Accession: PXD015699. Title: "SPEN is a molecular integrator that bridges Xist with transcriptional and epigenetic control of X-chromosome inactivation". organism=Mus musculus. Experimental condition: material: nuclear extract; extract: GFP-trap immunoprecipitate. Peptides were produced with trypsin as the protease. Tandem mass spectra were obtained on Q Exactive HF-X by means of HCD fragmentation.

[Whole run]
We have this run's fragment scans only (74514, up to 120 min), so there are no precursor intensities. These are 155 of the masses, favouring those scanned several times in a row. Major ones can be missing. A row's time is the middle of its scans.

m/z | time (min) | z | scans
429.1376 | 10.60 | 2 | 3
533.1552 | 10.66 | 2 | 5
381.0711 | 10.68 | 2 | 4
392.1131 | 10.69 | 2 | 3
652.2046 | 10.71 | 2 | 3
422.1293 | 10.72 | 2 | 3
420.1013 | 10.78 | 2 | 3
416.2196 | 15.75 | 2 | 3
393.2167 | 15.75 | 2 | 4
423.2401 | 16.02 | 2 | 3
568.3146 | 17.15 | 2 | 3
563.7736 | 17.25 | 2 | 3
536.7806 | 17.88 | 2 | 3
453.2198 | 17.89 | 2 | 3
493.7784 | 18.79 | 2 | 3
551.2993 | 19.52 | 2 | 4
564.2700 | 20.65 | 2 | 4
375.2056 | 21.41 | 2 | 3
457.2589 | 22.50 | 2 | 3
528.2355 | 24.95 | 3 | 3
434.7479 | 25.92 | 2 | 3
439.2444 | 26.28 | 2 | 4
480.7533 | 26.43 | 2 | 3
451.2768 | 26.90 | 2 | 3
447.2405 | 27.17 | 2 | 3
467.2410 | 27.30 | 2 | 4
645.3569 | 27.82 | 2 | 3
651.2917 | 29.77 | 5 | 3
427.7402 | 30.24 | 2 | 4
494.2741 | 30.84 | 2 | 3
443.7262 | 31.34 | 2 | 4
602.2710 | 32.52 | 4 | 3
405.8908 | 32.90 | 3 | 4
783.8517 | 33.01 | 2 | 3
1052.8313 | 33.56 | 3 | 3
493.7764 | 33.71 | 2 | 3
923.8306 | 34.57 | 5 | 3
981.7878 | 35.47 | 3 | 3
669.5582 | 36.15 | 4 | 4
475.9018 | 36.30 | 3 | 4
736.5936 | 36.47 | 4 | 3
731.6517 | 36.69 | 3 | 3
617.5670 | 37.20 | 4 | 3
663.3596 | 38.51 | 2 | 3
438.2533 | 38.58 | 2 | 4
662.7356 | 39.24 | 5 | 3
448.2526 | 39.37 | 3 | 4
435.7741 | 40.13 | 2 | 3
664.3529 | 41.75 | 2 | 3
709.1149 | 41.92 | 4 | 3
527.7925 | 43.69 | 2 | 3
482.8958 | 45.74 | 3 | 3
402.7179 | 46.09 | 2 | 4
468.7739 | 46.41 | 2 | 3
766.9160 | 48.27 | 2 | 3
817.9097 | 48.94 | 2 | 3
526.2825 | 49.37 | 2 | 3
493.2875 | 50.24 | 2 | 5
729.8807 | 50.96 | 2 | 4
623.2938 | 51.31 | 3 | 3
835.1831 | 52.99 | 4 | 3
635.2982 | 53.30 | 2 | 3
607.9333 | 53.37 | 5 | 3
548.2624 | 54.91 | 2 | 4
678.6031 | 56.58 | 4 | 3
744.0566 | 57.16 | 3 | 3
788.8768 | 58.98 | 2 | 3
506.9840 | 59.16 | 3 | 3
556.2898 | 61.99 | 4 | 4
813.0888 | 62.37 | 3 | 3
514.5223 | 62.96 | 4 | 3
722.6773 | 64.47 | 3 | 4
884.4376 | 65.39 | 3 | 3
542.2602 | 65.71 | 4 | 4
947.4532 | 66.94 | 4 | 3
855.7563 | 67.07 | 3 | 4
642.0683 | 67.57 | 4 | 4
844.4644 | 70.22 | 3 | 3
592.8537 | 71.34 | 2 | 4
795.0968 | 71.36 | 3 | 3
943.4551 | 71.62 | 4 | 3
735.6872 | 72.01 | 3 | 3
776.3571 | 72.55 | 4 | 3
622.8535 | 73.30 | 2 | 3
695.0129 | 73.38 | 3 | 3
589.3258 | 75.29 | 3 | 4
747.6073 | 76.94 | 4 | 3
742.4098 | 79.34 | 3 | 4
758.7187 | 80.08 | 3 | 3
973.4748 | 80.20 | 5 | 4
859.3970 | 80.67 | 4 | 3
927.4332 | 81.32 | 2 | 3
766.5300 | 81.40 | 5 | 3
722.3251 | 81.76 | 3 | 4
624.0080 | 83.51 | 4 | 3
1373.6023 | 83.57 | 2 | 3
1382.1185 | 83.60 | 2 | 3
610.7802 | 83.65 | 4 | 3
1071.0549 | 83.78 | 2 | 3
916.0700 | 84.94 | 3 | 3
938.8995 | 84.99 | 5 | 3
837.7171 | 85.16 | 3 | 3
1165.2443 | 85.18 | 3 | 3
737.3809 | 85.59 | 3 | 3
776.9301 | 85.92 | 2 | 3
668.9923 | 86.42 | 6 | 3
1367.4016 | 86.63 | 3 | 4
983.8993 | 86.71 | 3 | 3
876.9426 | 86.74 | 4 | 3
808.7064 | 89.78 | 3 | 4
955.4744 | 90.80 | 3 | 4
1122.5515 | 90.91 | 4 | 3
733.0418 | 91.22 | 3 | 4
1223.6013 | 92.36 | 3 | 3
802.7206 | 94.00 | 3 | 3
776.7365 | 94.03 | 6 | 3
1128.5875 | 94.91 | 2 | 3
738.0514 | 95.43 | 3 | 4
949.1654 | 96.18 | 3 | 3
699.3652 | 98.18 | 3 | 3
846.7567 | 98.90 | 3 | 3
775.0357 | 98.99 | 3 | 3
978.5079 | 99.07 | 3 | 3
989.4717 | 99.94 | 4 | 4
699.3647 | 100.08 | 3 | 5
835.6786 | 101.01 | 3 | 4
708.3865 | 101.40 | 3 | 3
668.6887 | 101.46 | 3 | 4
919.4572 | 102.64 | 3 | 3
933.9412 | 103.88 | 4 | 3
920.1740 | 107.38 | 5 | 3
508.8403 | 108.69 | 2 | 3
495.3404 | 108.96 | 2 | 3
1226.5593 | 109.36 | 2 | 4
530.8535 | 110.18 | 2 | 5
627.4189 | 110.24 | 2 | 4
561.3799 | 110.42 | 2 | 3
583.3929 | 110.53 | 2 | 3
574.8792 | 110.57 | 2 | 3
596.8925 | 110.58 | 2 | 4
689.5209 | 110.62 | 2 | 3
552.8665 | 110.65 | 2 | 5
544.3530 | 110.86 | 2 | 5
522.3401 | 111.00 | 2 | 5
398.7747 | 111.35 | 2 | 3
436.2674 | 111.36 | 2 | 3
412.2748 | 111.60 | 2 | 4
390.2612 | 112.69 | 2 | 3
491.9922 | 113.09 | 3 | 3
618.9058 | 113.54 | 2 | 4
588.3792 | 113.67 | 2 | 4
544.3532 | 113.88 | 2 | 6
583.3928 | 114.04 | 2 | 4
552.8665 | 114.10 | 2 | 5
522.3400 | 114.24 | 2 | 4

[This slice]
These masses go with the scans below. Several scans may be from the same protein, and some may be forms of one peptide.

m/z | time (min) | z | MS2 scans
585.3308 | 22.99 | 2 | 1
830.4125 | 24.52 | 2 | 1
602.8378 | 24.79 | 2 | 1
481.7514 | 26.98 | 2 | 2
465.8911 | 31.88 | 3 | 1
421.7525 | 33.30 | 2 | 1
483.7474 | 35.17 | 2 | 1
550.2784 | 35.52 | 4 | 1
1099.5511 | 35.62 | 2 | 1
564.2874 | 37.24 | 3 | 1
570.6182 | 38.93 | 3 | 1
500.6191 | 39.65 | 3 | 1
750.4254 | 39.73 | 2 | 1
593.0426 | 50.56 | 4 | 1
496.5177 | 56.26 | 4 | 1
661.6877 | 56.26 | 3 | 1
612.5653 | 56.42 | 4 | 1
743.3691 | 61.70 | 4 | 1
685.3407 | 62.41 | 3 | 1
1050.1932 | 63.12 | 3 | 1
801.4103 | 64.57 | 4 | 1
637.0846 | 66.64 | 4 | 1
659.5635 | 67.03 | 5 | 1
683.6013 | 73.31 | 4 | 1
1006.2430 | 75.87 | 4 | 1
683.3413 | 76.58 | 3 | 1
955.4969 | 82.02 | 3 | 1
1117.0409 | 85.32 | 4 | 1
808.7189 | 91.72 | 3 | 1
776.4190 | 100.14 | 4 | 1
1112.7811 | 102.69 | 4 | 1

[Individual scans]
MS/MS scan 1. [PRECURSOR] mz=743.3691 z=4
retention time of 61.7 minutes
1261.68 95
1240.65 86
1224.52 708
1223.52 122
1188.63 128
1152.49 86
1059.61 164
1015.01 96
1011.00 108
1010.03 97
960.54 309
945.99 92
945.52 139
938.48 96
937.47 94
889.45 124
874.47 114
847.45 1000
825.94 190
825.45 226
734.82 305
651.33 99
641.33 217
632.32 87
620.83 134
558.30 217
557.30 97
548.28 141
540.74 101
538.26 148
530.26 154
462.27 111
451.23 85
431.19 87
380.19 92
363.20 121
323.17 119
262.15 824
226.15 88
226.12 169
Peptide: REHASNEQQLDAVNEAIKAYEGQIEK (0.60)
From: Structural maintenance of chromosomes protein 2 (Smc2, Q8CG48), if the peptide is right
Peak identities: y8 = 937.47, y16(2+) = 889.45, y17(2+) = 945.99, y18(2+) = 1010.03, b9(2+) = 540.74, y5-NH3 = 557.30

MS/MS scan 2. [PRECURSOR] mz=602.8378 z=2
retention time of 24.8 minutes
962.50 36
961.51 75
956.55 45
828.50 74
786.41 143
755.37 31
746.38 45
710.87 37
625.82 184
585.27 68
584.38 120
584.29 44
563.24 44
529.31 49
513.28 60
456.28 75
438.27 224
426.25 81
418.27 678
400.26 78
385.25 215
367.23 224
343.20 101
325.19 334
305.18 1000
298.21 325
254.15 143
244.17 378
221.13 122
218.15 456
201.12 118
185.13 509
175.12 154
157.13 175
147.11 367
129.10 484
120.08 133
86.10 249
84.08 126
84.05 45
Peptide: FTQSQAGKIPK (0.99)
From: Structural maintenance of chromosomes protein 2 (Smc2, Q8CG48)
Peak identities: y1 = 147.11, y2 = 244.17, y8 = 828.50, y9 = 956.55, y10(2+) = 529.31, b9 = 961.51, y1-H2O = 129.10, a2 = 221.13, imm. Q-NH3 = 84.05, imm. K-NH3 = 84.08, imm. L/I = 86.10, imm. F = 120.08

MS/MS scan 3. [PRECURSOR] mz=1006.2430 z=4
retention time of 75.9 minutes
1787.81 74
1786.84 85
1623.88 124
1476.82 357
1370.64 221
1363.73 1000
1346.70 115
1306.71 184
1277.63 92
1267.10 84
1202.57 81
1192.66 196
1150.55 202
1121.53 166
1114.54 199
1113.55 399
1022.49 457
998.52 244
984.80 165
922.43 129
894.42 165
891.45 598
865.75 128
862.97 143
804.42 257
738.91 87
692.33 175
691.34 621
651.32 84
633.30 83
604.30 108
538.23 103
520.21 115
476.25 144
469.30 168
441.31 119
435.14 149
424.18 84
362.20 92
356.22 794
Peptide: ILEIPGPGDNQQVGDLHQTELGPSGVGYQMSISQNGTGK (0.90)
From: Enhancer of mRNA-decapping protein 3 (Edc3, Q8K2D3)
Peak identities: y4 = 362.20, y5 = 476.25, y6 = 604.30, y7 = 691.34, y8 = 804.42, y9 = 891.45, y10 = 1022.49, y11 = 1150.55, y13 = 1370.64, b3 = 356.22, b4 = 469.30, a4 = 441.31, int(PGPGD) = 424.18, int(PGPGDN) = 538.23

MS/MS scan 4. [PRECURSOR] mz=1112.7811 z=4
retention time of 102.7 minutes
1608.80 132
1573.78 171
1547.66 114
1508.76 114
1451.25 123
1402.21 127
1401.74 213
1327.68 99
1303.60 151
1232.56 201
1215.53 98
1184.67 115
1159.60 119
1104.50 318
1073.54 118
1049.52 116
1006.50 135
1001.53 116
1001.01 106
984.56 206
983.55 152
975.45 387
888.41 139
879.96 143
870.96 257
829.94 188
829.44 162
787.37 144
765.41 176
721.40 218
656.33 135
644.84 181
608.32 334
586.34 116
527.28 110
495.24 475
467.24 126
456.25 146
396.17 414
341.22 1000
Peptide: (pyro)-QFHVLLSTIHELQQTLENDDKLSEVDEAQESTMEADPKP (0.99)
From: THO complex subunit 7 homolog (Thoc7, Q7TMY4)
Peak identities: y3 = 341.22, y4 = 456.25, y5 = 527.28, y6 = 656.33, y7 = 787.37, y8 = 888.41, y9 = 975.45, y10 = 1104.50, y11 = 1232.56, y14 = 1547.66, b3 = 396.17, b4 = 495.24, b5 = 608.32, b6 = 721.40, b11(2+) = 644.84, b13(2+) = 765.41, b14(2+) = 829.44, b15(2+) = 879.96, b25(2+) = 1451.25, b26(2+) = 1508.76, b28(2+) = 1608.80, y11-NH3 = 1215.53, b15-H2O(2+) = 870.96, a4 = 467.24, b14(2+)+i = 829.94

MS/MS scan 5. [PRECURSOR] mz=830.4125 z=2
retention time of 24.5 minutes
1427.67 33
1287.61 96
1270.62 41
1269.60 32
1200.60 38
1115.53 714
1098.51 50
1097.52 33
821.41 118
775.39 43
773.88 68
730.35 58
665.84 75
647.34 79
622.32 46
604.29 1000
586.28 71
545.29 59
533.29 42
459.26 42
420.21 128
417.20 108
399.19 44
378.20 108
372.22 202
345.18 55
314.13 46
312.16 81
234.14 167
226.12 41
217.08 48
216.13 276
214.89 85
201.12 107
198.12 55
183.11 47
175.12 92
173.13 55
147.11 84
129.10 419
Peptide: LSESKPNENQLGESK (0.99)
From: Nipped-B-like protein (Nipbl, Q6KCD5)
Peak identities: y1 = 147.11, y2 = 234.14, y4 = 420.21, y5 = 533.29, y7 = 775.39, y10 = 1115.53, y11(2+) = 622.32, y12(2+) = 665.84, y13(2+) = 730.35, b2 = 201.12, b4 = 417.20, b5 = 545.29, y1-H2O = 129.10, y2-H2O = 216.13, y3-H2O = 345.18, y10-H2O = 1097.52, y10-NH3 = 1098.51, b2-H2O = 183.11, b3-H2O = 312.16, b4-H2O = 399.19, a2 = 173.13, prec-H2O(2+) = 821.41, int(SE) = 217.08

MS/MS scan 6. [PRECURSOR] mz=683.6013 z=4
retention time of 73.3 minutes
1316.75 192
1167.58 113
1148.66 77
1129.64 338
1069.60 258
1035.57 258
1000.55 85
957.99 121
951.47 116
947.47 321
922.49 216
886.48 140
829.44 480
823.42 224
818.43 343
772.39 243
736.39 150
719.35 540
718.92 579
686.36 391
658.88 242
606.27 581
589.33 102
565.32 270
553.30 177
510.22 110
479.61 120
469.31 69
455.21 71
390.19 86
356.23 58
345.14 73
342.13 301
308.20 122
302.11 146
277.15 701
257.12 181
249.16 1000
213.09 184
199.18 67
Peptide: SAGELKEMQDKIVNLQEVLSENEK (0.90)
From: Structural maintenance of chromosomes protein 2 (Smc2, Q8CG48)
Peak identities: y3 = 390.19, y5 = 606.27, y7 = 818.43, y8 = 947.47, b4 = 345.14, b14(2+) = 772.39
Probably mixed in: YILPDEPAIIVHPNWAAK (3+), giving b2 = 277.15, y6 = 686.36, y7 = 823.42, y8 = 922.49, y9 = 1035.57, y10 = 1148.66, y12 = 1316.75

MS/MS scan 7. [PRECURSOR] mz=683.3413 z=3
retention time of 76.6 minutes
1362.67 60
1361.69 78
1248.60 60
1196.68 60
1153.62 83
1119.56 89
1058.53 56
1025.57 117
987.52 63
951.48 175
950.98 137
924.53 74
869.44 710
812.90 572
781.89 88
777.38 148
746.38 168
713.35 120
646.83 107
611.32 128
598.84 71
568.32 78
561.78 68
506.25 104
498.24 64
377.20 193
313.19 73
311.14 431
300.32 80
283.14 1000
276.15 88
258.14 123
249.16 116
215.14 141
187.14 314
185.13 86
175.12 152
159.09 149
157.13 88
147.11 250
Peptide: FYIAQWFRDTTLETEK (0.99)
From: Nipped-B-like protein (Nipbl, Q6KCD5)
Peak identities: y1 = 147.11, y2 = 276.15, y3 = 377.20, y4 = 506.25, y11(2+) = 713.35, y12(2+) = 777.38, y13(2+) = 812.90, y14(2+) = 869.44, y15(2+) = 950.98, b2 = 311.14, y2-H2O = 258.14, a2 = 283.14, int(IA-CO) = 157.13, int(IA) = 185.13, int(TL-CO) = 187.14, int(TL) = 215.14, int(IAQ) = 313.19, imm. W = 159.09, y15(2+)+i = 951.48

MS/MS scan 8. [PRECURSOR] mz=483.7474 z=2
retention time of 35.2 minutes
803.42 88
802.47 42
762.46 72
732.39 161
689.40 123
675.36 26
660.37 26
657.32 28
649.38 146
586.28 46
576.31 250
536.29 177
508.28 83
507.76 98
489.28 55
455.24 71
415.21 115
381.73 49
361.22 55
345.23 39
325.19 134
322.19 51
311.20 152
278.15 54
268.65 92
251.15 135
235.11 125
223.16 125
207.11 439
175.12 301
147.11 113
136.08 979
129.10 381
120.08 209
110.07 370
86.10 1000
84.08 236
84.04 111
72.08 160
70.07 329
Peptide: YAGFIHMK (0.99)
From: Nipped-B-like protein (Nipbl, Q6KCD5)
Peak identities: y1 = 147.11, y2 = 278.15, y3 = 415.21, y5 = 675.36, y6 = 732.39, y7 = 803.42, b2 = 235.11, y1-H2O = 129.10, a2 = 207.11, int(IH-CO) = 223.16, int(IH) = 251.15, int(GFIH) = 455.24, imm. K-NH3 = 84.08, imm. L/I = 86.10, imm. H = 110.07, imm. F = 120.08, imm. Y = 136.08
Probably mixed in: LRHEILLSQSVR (3+), giving y1 = 175.12, y3 = 361.22, y4 = 489.28, b4 = 536.29, y5 = 576.31, b5 = 649.38, y6 = 689.40, b6 = 762.46, y7 = 802.47

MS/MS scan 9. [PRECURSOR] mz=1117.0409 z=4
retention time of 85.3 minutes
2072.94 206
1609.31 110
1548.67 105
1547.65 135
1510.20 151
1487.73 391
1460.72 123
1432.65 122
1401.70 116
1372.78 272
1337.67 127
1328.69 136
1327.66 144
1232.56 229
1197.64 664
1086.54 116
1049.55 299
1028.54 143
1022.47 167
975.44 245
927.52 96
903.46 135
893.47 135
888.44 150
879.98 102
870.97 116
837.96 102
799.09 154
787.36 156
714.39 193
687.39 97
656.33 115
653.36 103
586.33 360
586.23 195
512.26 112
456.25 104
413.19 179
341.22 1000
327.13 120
Relative to scan 4, this peptide measures about 17.04 Da heavier. Recurring here: that scan's y3, y4, y6, y7, y9, y11 and y14. Moved by the same mass, divided by the ion's charge: scan 4's b11(2+) to 653.36, b14(2+) to 837.96.
Peptide: QFHVLLSTIHELQQTLENDDKLSEVDEAQESTMEADPKP (0.90)
From: THO complex subunit 7 homolog (Thoc7, Q7TMY4)
Peak identities: y3 = 341.22, y4 = 456.25, y6 = 656.33, y7 = 787.36, y9 = 975.44, y11 = 1232.56, y13 = 1432.65, y14 = 1547.65, b3 = 413.19, b4 = 512.26, b11(2+) = 653.36, b14(2+) = 837.96, b15-NH3(2+) = 879.98, b24-NH3(2+) = 1401.70

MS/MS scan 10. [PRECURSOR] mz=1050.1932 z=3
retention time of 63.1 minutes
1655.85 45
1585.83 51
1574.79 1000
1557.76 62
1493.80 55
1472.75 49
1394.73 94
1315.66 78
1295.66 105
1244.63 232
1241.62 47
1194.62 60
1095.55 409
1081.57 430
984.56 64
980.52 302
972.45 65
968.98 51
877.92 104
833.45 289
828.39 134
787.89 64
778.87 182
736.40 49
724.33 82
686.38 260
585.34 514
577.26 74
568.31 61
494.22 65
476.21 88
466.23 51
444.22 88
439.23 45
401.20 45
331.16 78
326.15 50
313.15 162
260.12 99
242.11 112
Peptide: MKETAHSVLGSDANDVVVTVPFDFGEKQK (0.90)
From: Heat shock 70 kDa protein 14 (Hspa14, Q99M31)
Peak identities: y6 = 736.40, y9 = 1095.55, y10 = 1194.62, y11 = 1295.66, y12 = 1394.73, y13 = 1493.80, b16(2+) = 828.39, b17(2+) = 877.92, b19-H2O(2+) = 968.98, prec(2+) = 1574.79

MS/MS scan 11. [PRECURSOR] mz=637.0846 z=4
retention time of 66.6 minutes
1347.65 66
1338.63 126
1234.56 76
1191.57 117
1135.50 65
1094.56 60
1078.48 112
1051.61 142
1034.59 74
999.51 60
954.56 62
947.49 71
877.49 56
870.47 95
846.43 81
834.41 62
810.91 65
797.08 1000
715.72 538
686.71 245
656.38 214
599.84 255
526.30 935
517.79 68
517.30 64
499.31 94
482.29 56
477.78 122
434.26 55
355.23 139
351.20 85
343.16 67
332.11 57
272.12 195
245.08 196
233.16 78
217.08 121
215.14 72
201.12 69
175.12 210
Peptide: GVDESGADRFTVLFPSGTPLPARR (0.99)
From: Heat shock 70 kDa protein 14 (Hspa14, Q99M31)
Peak identities: y1 = 175.12, y4 = 499.31, y6(2+) = 355.23, y8(2+) = 434.26, y9 = 954.56, y9(2+) = 477.78, y10 = 1051.61, y10(2+) = 526.30, y10(3+) = 351.20, y11(2+) = 599.84, y12(2+) = 656.38, y19(3+) = 686.71, y20(3+) = 715.72, y22(3+) = 797.08, b3 = 272.12, b11 = 1135.50, b12 = 1234.56, b13 = 1347.65, y4-NH3 = 482.29, y10-H2O(2+) = 517.30, y10-NH3(2+) = 517.79, int(TV) = 201.12, int(ES) = 217.08, int(DE) = 245.08, int(DES) = 332.11, int(PSGT) = 343.16

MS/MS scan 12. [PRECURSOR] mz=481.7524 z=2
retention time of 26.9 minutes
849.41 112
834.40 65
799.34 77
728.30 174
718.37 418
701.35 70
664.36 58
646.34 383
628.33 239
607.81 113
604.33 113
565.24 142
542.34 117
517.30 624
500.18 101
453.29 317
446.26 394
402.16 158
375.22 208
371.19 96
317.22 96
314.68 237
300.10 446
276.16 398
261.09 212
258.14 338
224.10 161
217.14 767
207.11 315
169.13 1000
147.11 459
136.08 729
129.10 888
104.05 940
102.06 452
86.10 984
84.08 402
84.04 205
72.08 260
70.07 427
Peptide: LMNSAEVAK (0.99)
From: Heat shock 70 kDa protein 14 (Hspa14, Q99M31)
Peak identities: y1 = 147.11, y3 = 317.22, y4 = 446.26, y5 = 517.30, y6 = 604.33, y7 = 718.37, y8 = 849.41, y1-H2O = 129.10, y7-NH3 = 701.35, a2 = 217.14, int(AEVA) = 371.19, int(NSAE) = 402.16, imm. V = 72.08, imm. E-H2O = 84.04, imm. K-NH3 = 84.08, imm. L/I = 86.10, imm. E = 102.06, imm. M = 104.05

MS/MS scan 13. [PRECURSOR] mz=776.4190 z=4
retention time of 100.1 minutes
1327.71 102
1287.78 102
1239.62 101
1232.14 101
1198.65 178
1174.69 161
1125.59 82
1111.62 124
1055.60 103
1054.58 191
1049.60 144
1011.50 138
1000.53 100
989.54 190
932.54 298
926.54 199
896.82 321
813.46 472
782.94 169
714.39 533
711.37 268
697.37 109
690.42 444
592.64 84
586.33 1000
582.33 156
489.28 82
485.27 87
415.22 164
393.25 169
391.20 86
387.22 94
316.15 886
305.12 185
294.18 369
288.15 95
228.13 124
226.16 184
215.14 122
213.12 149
Peptide: SDLVPKENLENWLNYLNKELPTVVFK (0.90)
From: Guanine nucleotide-binding protein-like 3 (Gnl3, Q8CI11)
Peak identities: y2 = 294.18, y3 = 393.25, y6 = 690.42, y8 = 932.54, y10 = 1174.69, y11 = 1287.78, y13(2+) = 782.94, y16(2+) = 989.54, y20(2+) = 1232.14, y22(3+) = 896.82, b3 = 316.15, b4 = 415.22, b10 = 1125.59, b11 = 1239.62, a3 = 288.15, a4 = 387.22, int(PK) = 226.16, int(NL) = 228.13, int(LNY) = 391.20, int(KENL) = 485.27, int(PKENL) = 582.33, int(PKENLE) = 711.37

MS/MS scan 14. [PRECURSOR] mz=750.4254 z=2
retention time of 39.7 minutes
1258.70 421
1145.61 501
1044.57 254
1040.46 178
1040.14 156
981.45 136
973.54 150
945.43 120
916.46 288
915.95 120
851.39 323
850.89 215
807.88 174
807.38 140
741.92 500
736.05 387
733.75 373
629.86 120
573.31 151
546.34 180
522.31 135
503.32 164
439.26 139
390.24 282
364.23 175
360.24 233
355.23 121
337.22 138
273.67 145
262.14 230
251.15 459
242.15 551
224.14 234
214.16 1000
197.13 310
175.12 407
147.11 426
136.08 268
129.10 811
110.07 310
Peptide: QIITAQDNIIKDK (0.99)
From: Structural maintenance of chromosomes protein 2 (Smc2, Q8CG48)
Peak identities: y1 = 147.11, y2 = 262.14, y3 = 390.24, y4 = 503.32, y8 = 973.54, y9 = 1044.57, y10 = 1145.61, y10(2+) = 573.31, y11 = 1258.70, b2 = 242.15, b3 = 355.23, y1-H2O = 129.10, b2-H2O = 224.14, b3-H2O = 337.22, b4-NH3 = 439.26, a2 = 214.16

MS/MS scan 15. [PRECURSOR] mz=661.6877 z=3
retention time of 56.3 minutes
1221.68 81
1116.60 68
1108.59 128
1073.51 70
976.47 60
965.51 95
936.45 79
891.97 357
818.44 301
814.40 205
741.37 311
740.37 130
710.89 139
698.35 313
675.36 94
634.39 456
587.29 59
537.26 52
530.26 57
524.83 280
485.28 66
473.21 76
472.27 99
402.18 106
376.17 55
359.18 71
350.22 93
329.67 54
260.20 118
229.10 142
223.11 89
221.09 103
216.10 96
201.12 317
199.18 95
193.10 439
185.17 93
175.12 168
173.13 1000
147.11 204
Peptide: TVFSQAQLCALKDRFQK (0.90)
From: Homeobox protein NANOG (Nanog, Q80Z64)
Peak identities: y1 = 147.11, y9 = 1108.59, y10 = 1221.68, y12(2+) = 710.89, y14(2+) = 818.44, y15(2+) = 891.97, b2 = 201.12, a2 = 173.13

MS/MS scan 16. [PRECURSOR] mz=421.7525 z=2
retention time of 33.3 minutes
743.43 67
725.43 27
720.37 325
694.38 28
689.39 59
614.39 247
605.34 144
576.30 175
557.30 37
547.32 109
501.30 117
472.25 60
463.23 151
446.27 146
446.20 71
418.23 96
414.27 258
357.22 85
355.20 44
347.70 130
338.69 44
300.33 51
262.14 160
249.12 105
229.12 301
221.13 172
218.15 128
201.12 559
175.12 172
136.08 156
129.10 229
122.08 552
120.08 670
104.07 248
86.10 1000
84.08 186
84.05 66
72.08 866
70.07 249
Peptide: VELSPVAK (0.99)
From: HAUS augmin-like complex, subunit 6 (Haus6, Q6NV99)
Peak identities: y2 = 218.15, y4 = 414.27, y5 = 501.30, y6 = 614.39, y7 = 743.43, b2 = 229.12, y1-H2O = 129.10, a2 = 201.12, int(SPVA) = 355.20, imm. P = 70.07, imm. V = 72.08, imm. E-H2O = 84.05, imm. K-NH3 = 84.08, imm. L/I = 86.10
Probably mixed in: KGNYILSAGVDK (3+), giving y2 = 262.14, y4 = 418.23, b4 = 463.23, y6 = 576.30, y7 = 689.39

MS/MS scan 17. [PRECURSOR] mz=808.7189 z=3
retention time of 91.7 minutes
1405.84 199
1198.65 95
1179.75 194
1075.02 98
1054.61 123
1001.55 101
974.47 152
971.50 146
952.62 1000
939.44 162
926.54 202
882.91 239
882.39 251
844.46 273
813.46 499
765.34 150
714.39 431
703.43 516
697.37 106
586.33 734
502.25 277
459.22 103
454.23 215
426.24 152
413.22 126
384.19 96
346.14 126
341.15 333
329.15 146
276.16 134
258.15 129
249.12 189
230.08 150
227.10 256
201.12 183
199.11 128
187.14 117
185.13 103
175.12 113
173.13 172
Peptide: EFSLAIFSPDFDRSYFPEEK (0.90)
From: HAUS augmin-like complex, subunit 6 (Haus6, Q6NV99)
Peak identities: y2 = 276.16, y4 = 502.25, y12(2+) = 765.34, y14(2+) = 882.39, y16(2+) = 974.47, y2-H2O = 258.15, b3-H2O = 346.14, b4-H2O = 459.22, a2 = 249.12

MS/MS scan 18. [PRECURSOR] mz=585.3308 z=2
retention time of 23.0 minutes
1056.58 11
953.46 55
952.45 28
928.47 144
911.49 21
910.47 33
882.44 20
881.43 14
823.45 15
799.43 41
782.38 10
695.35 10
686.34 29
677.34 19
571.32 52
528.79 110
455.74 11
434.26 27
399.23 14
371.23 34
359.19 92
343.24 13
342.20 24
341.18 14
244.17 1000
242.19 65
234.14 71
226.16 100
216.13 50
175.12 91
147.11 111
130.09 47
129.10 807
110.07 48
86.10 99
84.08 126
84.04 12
Peptide: IKELDHSISK (0.99)
From: Structural maintenance of chromosomes protein 2 (Smc2, Q8CG48)
Peak identities: y1 = 147.11, y2 = 234.14, y4 = 434.26, y5 = 571.32, y6 = 686.34, y7 = 799.43, y8 = 928.47, y9(2+) = 528.79, b2 = 242.19, b3 = 371.23, y1-H2O = 129.10, y1-NH3 = 130.09, y2-H2O = 216.13, y8-H2O = 910.47, y8-H2O(2+) = 455.74, a3 = 343.24, imm. E-H2O = 84.04, imm. K-NH3 = 84.08, imm. L/I = 86.10, imm. H = 110.07

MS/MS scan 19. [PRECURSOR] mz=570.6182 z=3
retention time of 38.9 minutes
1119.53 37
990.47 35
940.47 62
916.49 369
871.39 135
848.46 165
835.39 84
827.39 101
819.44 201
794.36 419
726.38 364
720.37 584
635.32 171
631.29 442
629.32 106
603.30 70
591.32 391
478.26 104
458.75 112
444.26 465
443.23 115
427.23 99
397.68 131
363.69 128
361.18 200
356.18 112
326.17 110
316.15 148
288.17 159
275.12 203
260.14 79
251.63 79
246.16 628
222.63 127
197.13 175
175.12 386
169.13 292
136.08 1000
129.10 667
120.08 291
Peptide: HHVQEYPVEFPATR (0.99)
From: DNA (cytosine-5)-methyltransferase 3B (Dnmt3b, O88509)
Peak identities: y1 = 175.12, y4 = 444.26, y4(2+) = 222.63, y5 = 591.32, y6 = 720.37, y7 = 819.44, y8 = 916.49, y8(2+) = 458.75, b2 = 275.12, b4(2+) = 251.63, b5 = 631.29, b5(2+) = 316.15, b6 = 794.36, b6(2+) = 397.68, b8 = 990.47, b9 = 1119.53, y4-NH3 = 427.23, b3-H2O = 356.18, a5 = 603.30, int(PV-CO) = 169.13, int(PV) = 197.13, int(PVE) = 326.17, imm. F = 120.08, imm. Y = 136.08

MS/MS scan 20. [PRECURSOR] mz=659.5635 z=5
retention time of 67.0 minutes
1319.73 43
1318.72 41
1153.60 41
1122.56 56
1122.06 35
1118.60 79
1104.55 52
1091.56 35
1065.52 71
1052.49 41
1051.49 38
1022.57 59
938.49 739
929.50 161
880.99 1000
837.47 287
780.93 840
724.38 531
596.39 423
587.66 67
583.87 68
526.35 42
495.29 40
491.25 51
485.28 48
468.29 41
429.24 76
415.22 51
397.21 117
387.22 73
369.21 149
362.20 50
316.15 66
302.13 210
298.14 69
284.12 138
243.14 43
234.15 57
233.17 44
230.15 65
Peptide: IGILHENFQTLKVEDNFEDIITKPPVRK (0.60)
From: Cytoplasmic dynein 1 light intermediate chain 1 (Dync1li1, Q8R1Q8), if the peptide is right
Peak identities: y5 = 596.39, y9(2+) = 526.35, y10(2+) = 583.87, b10 = 1153.60, b19(2+) = 1122.06, b19(2+)+i = 1122.56
Probably mixed in: VDSLLESLEKIEKEQSK (3+), giving y2 = 234.15, b3 = 302.13, y3 = 362.20, b4 = 415.22, y4 = 491.25, y9 = 1118.60, y11 = 1318.72

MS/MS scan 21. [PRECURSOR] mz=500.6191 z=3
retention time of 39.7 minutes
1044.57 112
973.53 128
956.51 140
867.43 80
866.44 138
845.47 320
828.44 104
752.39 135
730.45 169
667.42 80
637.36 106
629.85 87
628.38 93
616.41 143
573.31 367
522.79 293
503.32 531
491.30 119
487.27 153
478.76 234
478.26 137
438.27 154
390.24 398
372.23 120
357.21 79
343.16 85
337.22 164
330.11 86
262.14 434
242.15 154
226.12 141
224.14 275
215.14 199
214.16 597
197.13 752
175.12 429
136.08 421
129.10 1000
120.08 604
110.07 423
The same neutral mass as scan 14, in a different charge state and at about the same time. Shared peaks include scan 14's b2, y2, y3, y4, y8, y9 and y10(2+).
Peptide: QIITAQDNIIKDK (0.99)
From: Structural maintenance of chromosomes protein 2 (Smc2, Q8CG48)
Peak identities: y2 = 262.14, y3 = 390.24, y4 = 503.32, y5 = 616.41, y6 = 730.45, y7 = 845.47, y8 = 973.53, y8(2+) = 487.27, y9 = 1044.57, y9(2+) = 522.79, y10(2+) = 573.31, y11(2+) = 629.85, b2 = 242.15, y1-H2O = 129.10, y3-H2O = 372.23, y6-NH3(2+) = 357.21, y7-NH3 = 828.44, y8-NH3 = 956.51, y8-H2O(2+) = 478.26, y8-NH3(2+) = 478.76, b2-H2O = 224.14, b3-H2O = 337.22, b4-H2O = 438.27, b6-H2O = 637.36, b7-H2O = 752.39, b8-H2O = 866.44, b8-NH3 = 867.43, a2 = 214.16, int(IT-H2O) = 197.13, int(IT) = 215.14, int(DNI) = 343.16

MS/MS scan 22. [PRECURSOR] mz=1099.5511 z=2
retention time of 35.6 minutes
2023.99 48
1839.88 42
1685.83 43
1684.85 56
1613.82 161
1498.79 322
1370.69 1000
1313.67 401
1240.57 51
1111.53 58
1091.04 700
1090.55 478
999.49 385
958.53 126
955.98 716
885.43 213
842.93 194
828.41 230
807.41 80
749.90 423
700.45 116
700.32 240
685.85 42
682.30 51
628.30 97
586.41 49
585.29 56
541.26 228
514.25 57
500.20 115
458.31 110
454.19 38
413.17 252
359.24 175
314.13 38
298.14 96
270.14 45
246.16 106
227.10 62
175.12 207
Peptide: LSSPEADKGPEEEENKVLAR (0.99)
From: Homeobox protein NANOG (Nanog, Q80Z64)
Peak identities: y1 = 175.12, y2 = 246.16, y3 = 359.24, y4 = 458.31, y6 = 700.45, y8 = 958.53, y11 = 1313.67, y12 = 1370.69, y12(2+) = 685.85, y13 = 1498.79, y13(2+) = 749.90, y14 = 1613.82, y14(2+) = 807.41, y15 = 1684.85, y15(2+) = 842.93, y17(2+) = 955.98, y18(2+) = 999.49, b5 = 514.25, b6 = 585.29, b7 = 700.32, b8 = 828.41, b9 = 885.43, b11 = 1111.53, b12 = 1240.57, b17 = 1839.88, b19 = 2023.99, b3-H2O = 270.14, b7-H2O = 682.30, prec-H2O(2+) = 1090.55, prec-NH3(2+) = 1091.04, int(PE) = 227.10, int(PEA) = 298.14, int(SPE) = 314.13, int(PEAD) = 413.17, int(PEADK) = 541.26

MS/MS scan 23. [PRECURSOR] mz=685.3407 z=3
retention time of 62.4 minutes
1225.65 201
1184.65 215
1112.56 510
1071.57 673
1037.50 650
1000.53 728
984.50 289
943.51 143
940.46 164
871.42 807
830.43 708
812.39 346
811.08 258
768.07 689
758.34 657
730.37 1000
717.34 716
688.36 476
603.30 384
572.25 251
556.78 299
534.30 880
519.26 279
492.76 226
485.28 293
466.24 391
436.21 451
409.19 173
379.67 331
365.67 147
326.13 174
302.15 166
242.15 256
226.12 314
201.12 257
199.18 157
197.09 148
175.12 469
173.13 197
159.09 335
Peptide: FHLQNTLYPQYDPVYR (0.90)
From: Nipped-B-like protein (Nipbl, Q6KCD5)
Peak identities: y1 = 175.12, y4 = 534.30, y6 = 812.39, y7 = 940.46, y8 = 1037.50, y8(2+) = 519.26
Probably mixed in: RHDYWLLAGIINHGYAR (3+), giving b3 = 409.19, y4 = 466.24, b4 = 572.25, y5 = 603.30, y6 = 717.34, b5 = 758.34, y7 = 830.43, b6 = 871.42, y8 = 943.51, b7 = 984.50, y9 = 1000.53, y10 = 1071.57, b9 = 1112.56, y11 = 1184.65, b10 = 1225.65

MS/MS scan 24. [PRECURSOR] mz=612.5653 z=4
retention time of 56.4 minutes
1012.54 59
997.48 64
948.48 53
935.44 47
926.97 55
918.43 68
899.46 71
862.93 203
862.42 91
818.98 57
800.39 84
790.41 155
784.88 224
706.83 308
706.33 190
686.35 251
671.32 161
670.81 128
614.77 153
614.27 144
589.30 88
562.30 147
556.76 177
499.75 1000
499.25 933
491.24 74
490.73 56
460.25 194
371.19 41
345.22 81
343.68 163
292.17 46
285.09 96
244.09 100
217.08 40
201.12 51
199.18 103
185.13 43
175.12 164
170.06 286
Peptide: LRYEIDTGEETKLVNPEDVAR (0.99)
From: Heat shock 70 kDa protein 14 (Hspa14, Q99M31)
Peak identities: y1 = 175.12, y3 = 345.22, y4 = 460.25, y5 = 589.30, y6 = 686.35, y6(2+) = 343.68, y7 = 800.39, y8 = 899.46, y9 = 1012.54, b4 = 562.30, b6 = 790.41, b8 = 948.48

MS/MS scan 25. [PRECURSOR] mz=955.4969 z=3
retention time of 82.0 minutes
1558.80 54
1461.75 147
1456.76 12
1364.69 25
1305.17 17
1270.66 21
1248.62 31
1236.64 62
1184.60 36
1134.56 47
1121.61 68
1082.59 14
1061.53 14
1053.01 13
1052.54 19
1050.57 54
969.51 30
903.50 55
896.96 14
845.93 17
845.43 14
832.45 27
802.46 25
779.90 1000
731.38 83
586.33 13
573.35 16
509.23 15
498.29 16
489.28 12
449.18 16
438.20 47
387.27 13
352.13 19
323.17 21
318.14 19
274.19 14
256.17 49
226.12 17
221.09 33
Peptide: AALLEVFQEAHAQSVGMLHLTESINR (0.40)
Peak identities: y4 = 489.28, y7 = 832.45, y8 = 969.51, y9 = 1082.59, y11 = 1270.66, y13 = 1456.76, y16(2+) = 896.96, y20(2+) = 1134.56, y22(2+) = 1248.62, y23(2+) = 1305.17, b3 = 256.17, b5 = 498.29

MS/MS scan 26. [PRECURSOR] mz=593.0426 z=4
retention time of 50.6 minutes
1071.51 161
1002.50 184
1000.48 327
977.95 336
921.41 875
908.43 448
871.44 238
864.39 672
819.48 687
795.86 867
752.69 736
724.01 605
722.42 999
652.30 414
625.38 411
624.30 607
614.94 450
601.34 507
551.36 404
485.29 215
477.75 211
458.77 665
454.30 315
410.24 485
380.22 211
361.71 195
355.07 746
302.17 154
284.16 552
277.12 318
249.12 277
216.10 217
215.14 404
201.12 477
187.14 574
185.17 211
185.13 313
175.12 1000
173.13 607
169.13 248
Peptide: LSTLLNHNNDTEEEERLWR (0.99)
From: Nipped-B-like protein (Nipbl, Q6KCD5)
Peak identities: y1 = 175.12, y5(2+) = 380.22, y9(2+) = 624.30, y12(2+) = 795.86, y13(2+) = 864.39, y14(2+) = 921.41, y15(2+) = 977.95, y15(3+) = 652.30, y18(3+) = 752.69, b2 = 201.12, b3 = 302.17, y6-NH3 = 871.44, y7-NH3 = 1000.48, b3-H2O = 284.16, a2 = 173.13, int(TL-CO) = 187.14, int(TL) = 215.14

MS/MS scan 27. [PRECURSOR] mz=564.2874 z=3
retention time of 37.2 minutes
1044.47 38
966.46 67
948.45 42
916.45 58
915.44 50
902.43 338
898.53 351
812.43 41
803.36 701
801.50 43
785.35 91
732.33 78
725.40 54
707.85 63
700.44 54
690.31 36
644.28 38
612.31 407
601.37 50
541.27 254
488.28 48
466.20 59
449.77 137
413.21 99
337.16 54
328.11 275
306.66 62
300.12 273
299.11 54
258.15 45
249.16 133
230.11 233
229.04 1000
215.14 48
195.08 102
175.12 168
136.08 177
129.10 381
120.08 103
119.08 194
Peptide: IYKEIECSIAGAHEK (0.99)
From: THO complex subunit 7 homolog (Thoc7, Q7TMY4)
Peak identities: y3 = 413.21, y5 = 541.27, y6 = 612.31, y6(2+) = 306.66, y7 = 725.40, y8 = 812.43, y9 = 915.44, y10 = 1044.47, y13(2+) = 707.85, b8 = 966.46, y1-H2O = 129.10, y2-H2O = 258.15, b8-H2O = 948.45, a2 = 249.16, int(AGAH) = 337.16, imm. Y = 136.08

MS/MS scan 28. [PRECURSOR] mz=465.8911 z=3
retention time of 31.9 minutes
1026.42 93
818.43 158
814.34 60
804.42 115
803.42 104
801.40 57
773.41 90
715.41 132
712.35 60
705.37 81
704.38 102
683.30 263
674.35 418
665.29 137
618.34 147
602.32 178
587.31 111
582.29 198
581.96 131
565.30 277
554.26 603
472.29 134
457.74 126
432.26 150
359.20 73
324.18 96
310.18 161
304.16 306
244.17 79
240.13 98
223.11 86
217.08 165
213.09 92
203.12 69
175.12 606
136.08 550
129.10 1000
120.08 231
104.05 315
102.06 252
Peptide: QIKPDMESYER (0.99)
From: Pre-mRNA-splicing factor SYF2 (Syf2, Q9D198)
Peak identities: y1 = 175.12, y2 = 304.16, y4 = 554.26, y5 = 683.30, y6 = 814.34, y8 = 1026.42, y5-H2O = 665.29, b5-NH3 = 565.30, imm. E = 102.06, imm. M = 104.05, imm. Y = 136.08

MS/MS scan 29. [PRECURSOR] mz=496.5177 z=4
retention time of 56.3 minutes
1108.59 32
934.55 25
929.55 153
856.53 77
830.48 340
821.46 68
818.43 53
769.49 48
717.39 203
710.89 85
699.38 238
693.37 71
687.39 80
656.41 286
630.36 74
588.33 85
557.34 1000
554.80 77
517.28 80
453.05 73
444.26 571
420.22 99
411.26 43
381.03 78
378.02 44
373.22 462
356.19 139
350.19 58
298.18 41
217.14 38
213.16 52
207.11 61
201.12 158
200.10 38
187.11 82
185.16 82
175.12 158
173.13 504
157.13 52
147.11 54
Same neutral mass as scan 15, in a different charge state and at about the same time. Shared peaks include that scan's b2, y1, y9, y12(2+) and y14(2+).
Peptide: TVFSQAQLCALKDRFQK (0.99)
From: Homeobox protein NANOG (Nanog, Q80Z64)
Peak identities: y1 = 147.11, y5 = 693.37, y6 = 821.46, y7 = 934.55, y9 = 1108.59, y9(2+) = 554.80, y12(2+) = 710.89, y14(2+) = 818.43, b2 = 201.12, a2 = 173.13
Probably mixed in: KQYPISLVLAPTR (3+), giving y1 = 175.12, y3 = 373.22, b3 = 420.22, y4 = 444.26, y5 = 557.34, b5 = 630.36, y6 = 656.41, b6 = 717.39, y7 = 769.49, b7 = 830.48, y8 = 856.53, b8 = 929.55

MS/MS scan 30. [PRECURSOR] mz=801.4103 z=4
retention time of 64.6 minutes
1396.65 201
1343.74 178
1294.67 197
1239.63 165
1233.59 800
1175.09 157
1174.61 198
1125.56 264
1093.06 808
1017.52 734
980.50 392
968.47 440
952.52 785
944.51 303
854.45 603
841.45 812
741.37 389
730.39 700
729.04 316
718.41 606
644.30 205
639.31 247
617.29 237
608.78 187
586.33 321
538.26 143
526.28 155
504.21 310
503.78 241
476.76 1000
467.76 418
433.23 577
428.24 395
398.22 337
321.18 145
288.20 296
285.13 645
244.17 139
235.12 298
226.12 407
Peptide: FHLQNTLYPQYDPVYRVDPHGGGLLSSK as its M+1 isotope (0.90)
From: Nipped-B-like protein (Nipbl, Q6KCD5)
Peak identities: y3 = 321.18, y8 = 718.41, y9(2+) = 428.24, y10 = 952.52, y10(2+) = 476.76, y16(2+) = 841.45, y18(2+) = 980.50, y20(2+) = 1093.06, y20(3+) = 729.04, b2 = 285.13, b3 = 398.22, b4 = 526.28, b6 = 741.37, b7 = 854.45, b8 = 1017.52, b18(2+) = 1125.56, y10-H2O(2+) = 467.76, int(PQ) = 226.12, int(PH) = 235.12, int(PQYD) = 504.21, int(PVYRVD) = 730.39

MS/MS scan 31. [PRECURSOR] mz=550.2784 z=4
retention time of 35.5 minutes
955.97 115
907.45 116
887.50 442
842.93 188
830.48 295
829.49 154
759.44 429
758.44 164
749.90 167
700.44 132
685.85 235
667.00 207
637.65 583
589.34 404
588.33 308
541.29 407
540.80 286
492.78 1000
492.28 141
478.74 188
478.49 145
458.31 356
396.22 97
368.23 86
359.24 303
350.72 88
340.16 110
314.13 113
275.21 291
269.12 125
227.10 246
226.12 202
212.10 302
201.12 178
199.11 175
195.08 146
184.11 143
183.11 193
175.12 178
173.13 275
The same neutral mass as scan 22, in a different charge state and at about the same time. The peaks in common include scan 22's y1, y3, y4, y6, y12(2+), y13(2+), y15(2+) and y17(2+).
Peptide: LSSPEADKGPEEEENKVLAR (0.99)
From: Homeobox protein NANOG (Nanog, Q80Z64)
Peak identities: y1 = 175.12, y3 = 359.24, y4 = 458.31, y6 = 700.44, y6(2+) = 350.72, y7 = 829.49, y12(2+) = 685.85, y13(2+) = 749.90, y15(2+) = 842.93, y16(2+) = 907.45, y17(2+) = 955.97, y17(3+) = 637.65, y17(4+) = 478.49, b2 = 201.12, b2-H2O = 183.11, a2 = 173.13, int(SPE) = 314.13, y17(4+)+i = 478.74

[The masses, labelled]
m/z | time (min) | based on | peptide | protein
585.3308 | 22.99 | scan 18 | IKELDHSISK | Smc2
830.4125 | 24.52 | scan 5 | LSESKPNENQLGESK | Nipbl
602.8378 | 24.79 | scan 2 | FTQSQAGKIPK | Smc2
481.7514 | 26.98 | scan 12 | LMNSAEVAK | Hspa14
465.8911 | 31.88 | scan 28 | QIKPDMESYER | Syf2
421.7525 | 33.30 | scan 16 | VELSPVAK | Haus6
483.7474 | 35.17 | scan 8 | YAGFIHMK | Nipbl
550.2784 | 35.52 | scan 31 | LSSPEADKGPEEEENKVLAR | Nanog
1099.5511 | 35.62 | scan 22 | LSSPEADKGPEEEENKVLAR | Nanog
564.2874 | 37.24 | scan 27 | IYKEIECSIAGAHEK | Thoc7
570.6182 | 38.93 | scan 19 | HHVQEYPVEFPATR | Dnmt3b
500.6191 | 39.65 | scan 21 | QIITAQDNIIKDK | Smc2
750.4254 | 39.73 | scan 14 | QIITAQDNIIKDK | Smc2
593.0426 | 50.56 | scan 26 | LSTLLNHNNDTEEEERLWR | Nipbl
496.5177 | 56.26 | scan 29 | TVFSQAQLCALKDRFQK | Nanog
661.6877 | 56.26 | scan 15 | TVFSQAQLCALKDRFQK | Nanog
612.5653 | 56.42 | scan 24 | LRYEIDTGEETKLVNPEDVAR | Hspa14
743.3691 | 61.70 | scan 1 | REHASNEQQLDAVNEAIKAYEGQIEK (uncertain) | Smc2, if the peptide is right
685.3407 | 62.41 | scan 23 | FHLQNTLYPQYDPVYR | Nipbl
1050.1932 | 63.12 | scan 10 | MKETAHSVLGSDANDVVVTVPFDFGEKQK | Hspa14
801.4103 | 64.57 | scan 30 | FHLQNTLYPQYDPVYRVDPHGGGLLSSK as its M+1 isotope | Nipbl
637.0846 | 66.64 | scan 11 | GVDESGADRFTVLFPSGTPLPARR | Hspa14
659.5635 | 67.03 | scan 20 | IGILHENFQTLKVEDNFEDIITKPPVRK (uncertain) | Dync1li1, if the peptide is right
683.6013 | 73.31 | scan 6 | SAGELKEMQDKIVNLQEVLSENEK | Smc2
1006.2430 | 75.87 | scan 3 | ILEIPGPGDNQQVGDLHQTELGPSGVGYQMSISQNGTGK | Edc3
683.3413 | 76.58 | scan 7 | FYIAQWFRDTTLETEK | Nipbl
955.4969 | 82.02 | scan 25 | AALLEVFQEAHAQSVGMLHLTESINR (only a guess) | -
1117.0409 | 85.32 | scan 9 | QFHVLLSTIHELQQTLENDDKLSEVDEAQESTMEADPKP | Thoc7
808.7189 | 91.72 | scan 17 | EFSLAIFSPDFDRSYFPEEK | Haus6
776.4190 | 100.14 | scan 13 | SDLVPKENLENWLNYLNKELPTVVFK | Gnl3
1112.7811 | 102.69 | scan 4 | (pyro)-QFHVLLSTIHELQQTLENDDKLSEVDEAQESTMEADPKP | Thoc7

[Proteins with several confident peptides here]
- Scans 2, 6, 14, 18 and 21: 4 peptides of Structural maintenance of chromosomes protein 2 (Smc2, Q8CG48). These scans cover residues 249-272, 880-892, 910-919 and 1171-1181 of its 1191 residues. Scan 1 may belong here too.
- Scans 4, 9 and 27: 2 peptides of THO complex subunit 7 homolog (Thoc7, Q7TMY4). These scans cover residues 84-98 and 166-204 of its 204 residues.
- Scans 5, 7, 8, 23, 26 and 30: 6 peptides of Nipped-B-like protein (Nipbl, Q6KCD5). These scans cover residues 620-634, 1273-1291, 1336-1363, 1669-1684 and 2343-2350 of its 2798 residues.
- Scans 10, 11, 12 and 24: 4 peptides of Heat shock 70 kDa protein 14 (Hspa14, Q99M31). These scans cover residues 98-118, 124-152, 261-269 and 403-426 of its 509 residues.
- Scans 15, 22, 29 and 31: 2 peptides of Homeobox protein NANOG (Nanog, Q80Z64). These scans cover residues 76-95 and 101-117 of its 305 residues.
- Scans 16 and 17: 2 peptides of HAUS augmin-like complex, subunit 6 (Haus6, Q6NV99). These scans cover residues 631-650 and 846-853 of its 933 residues.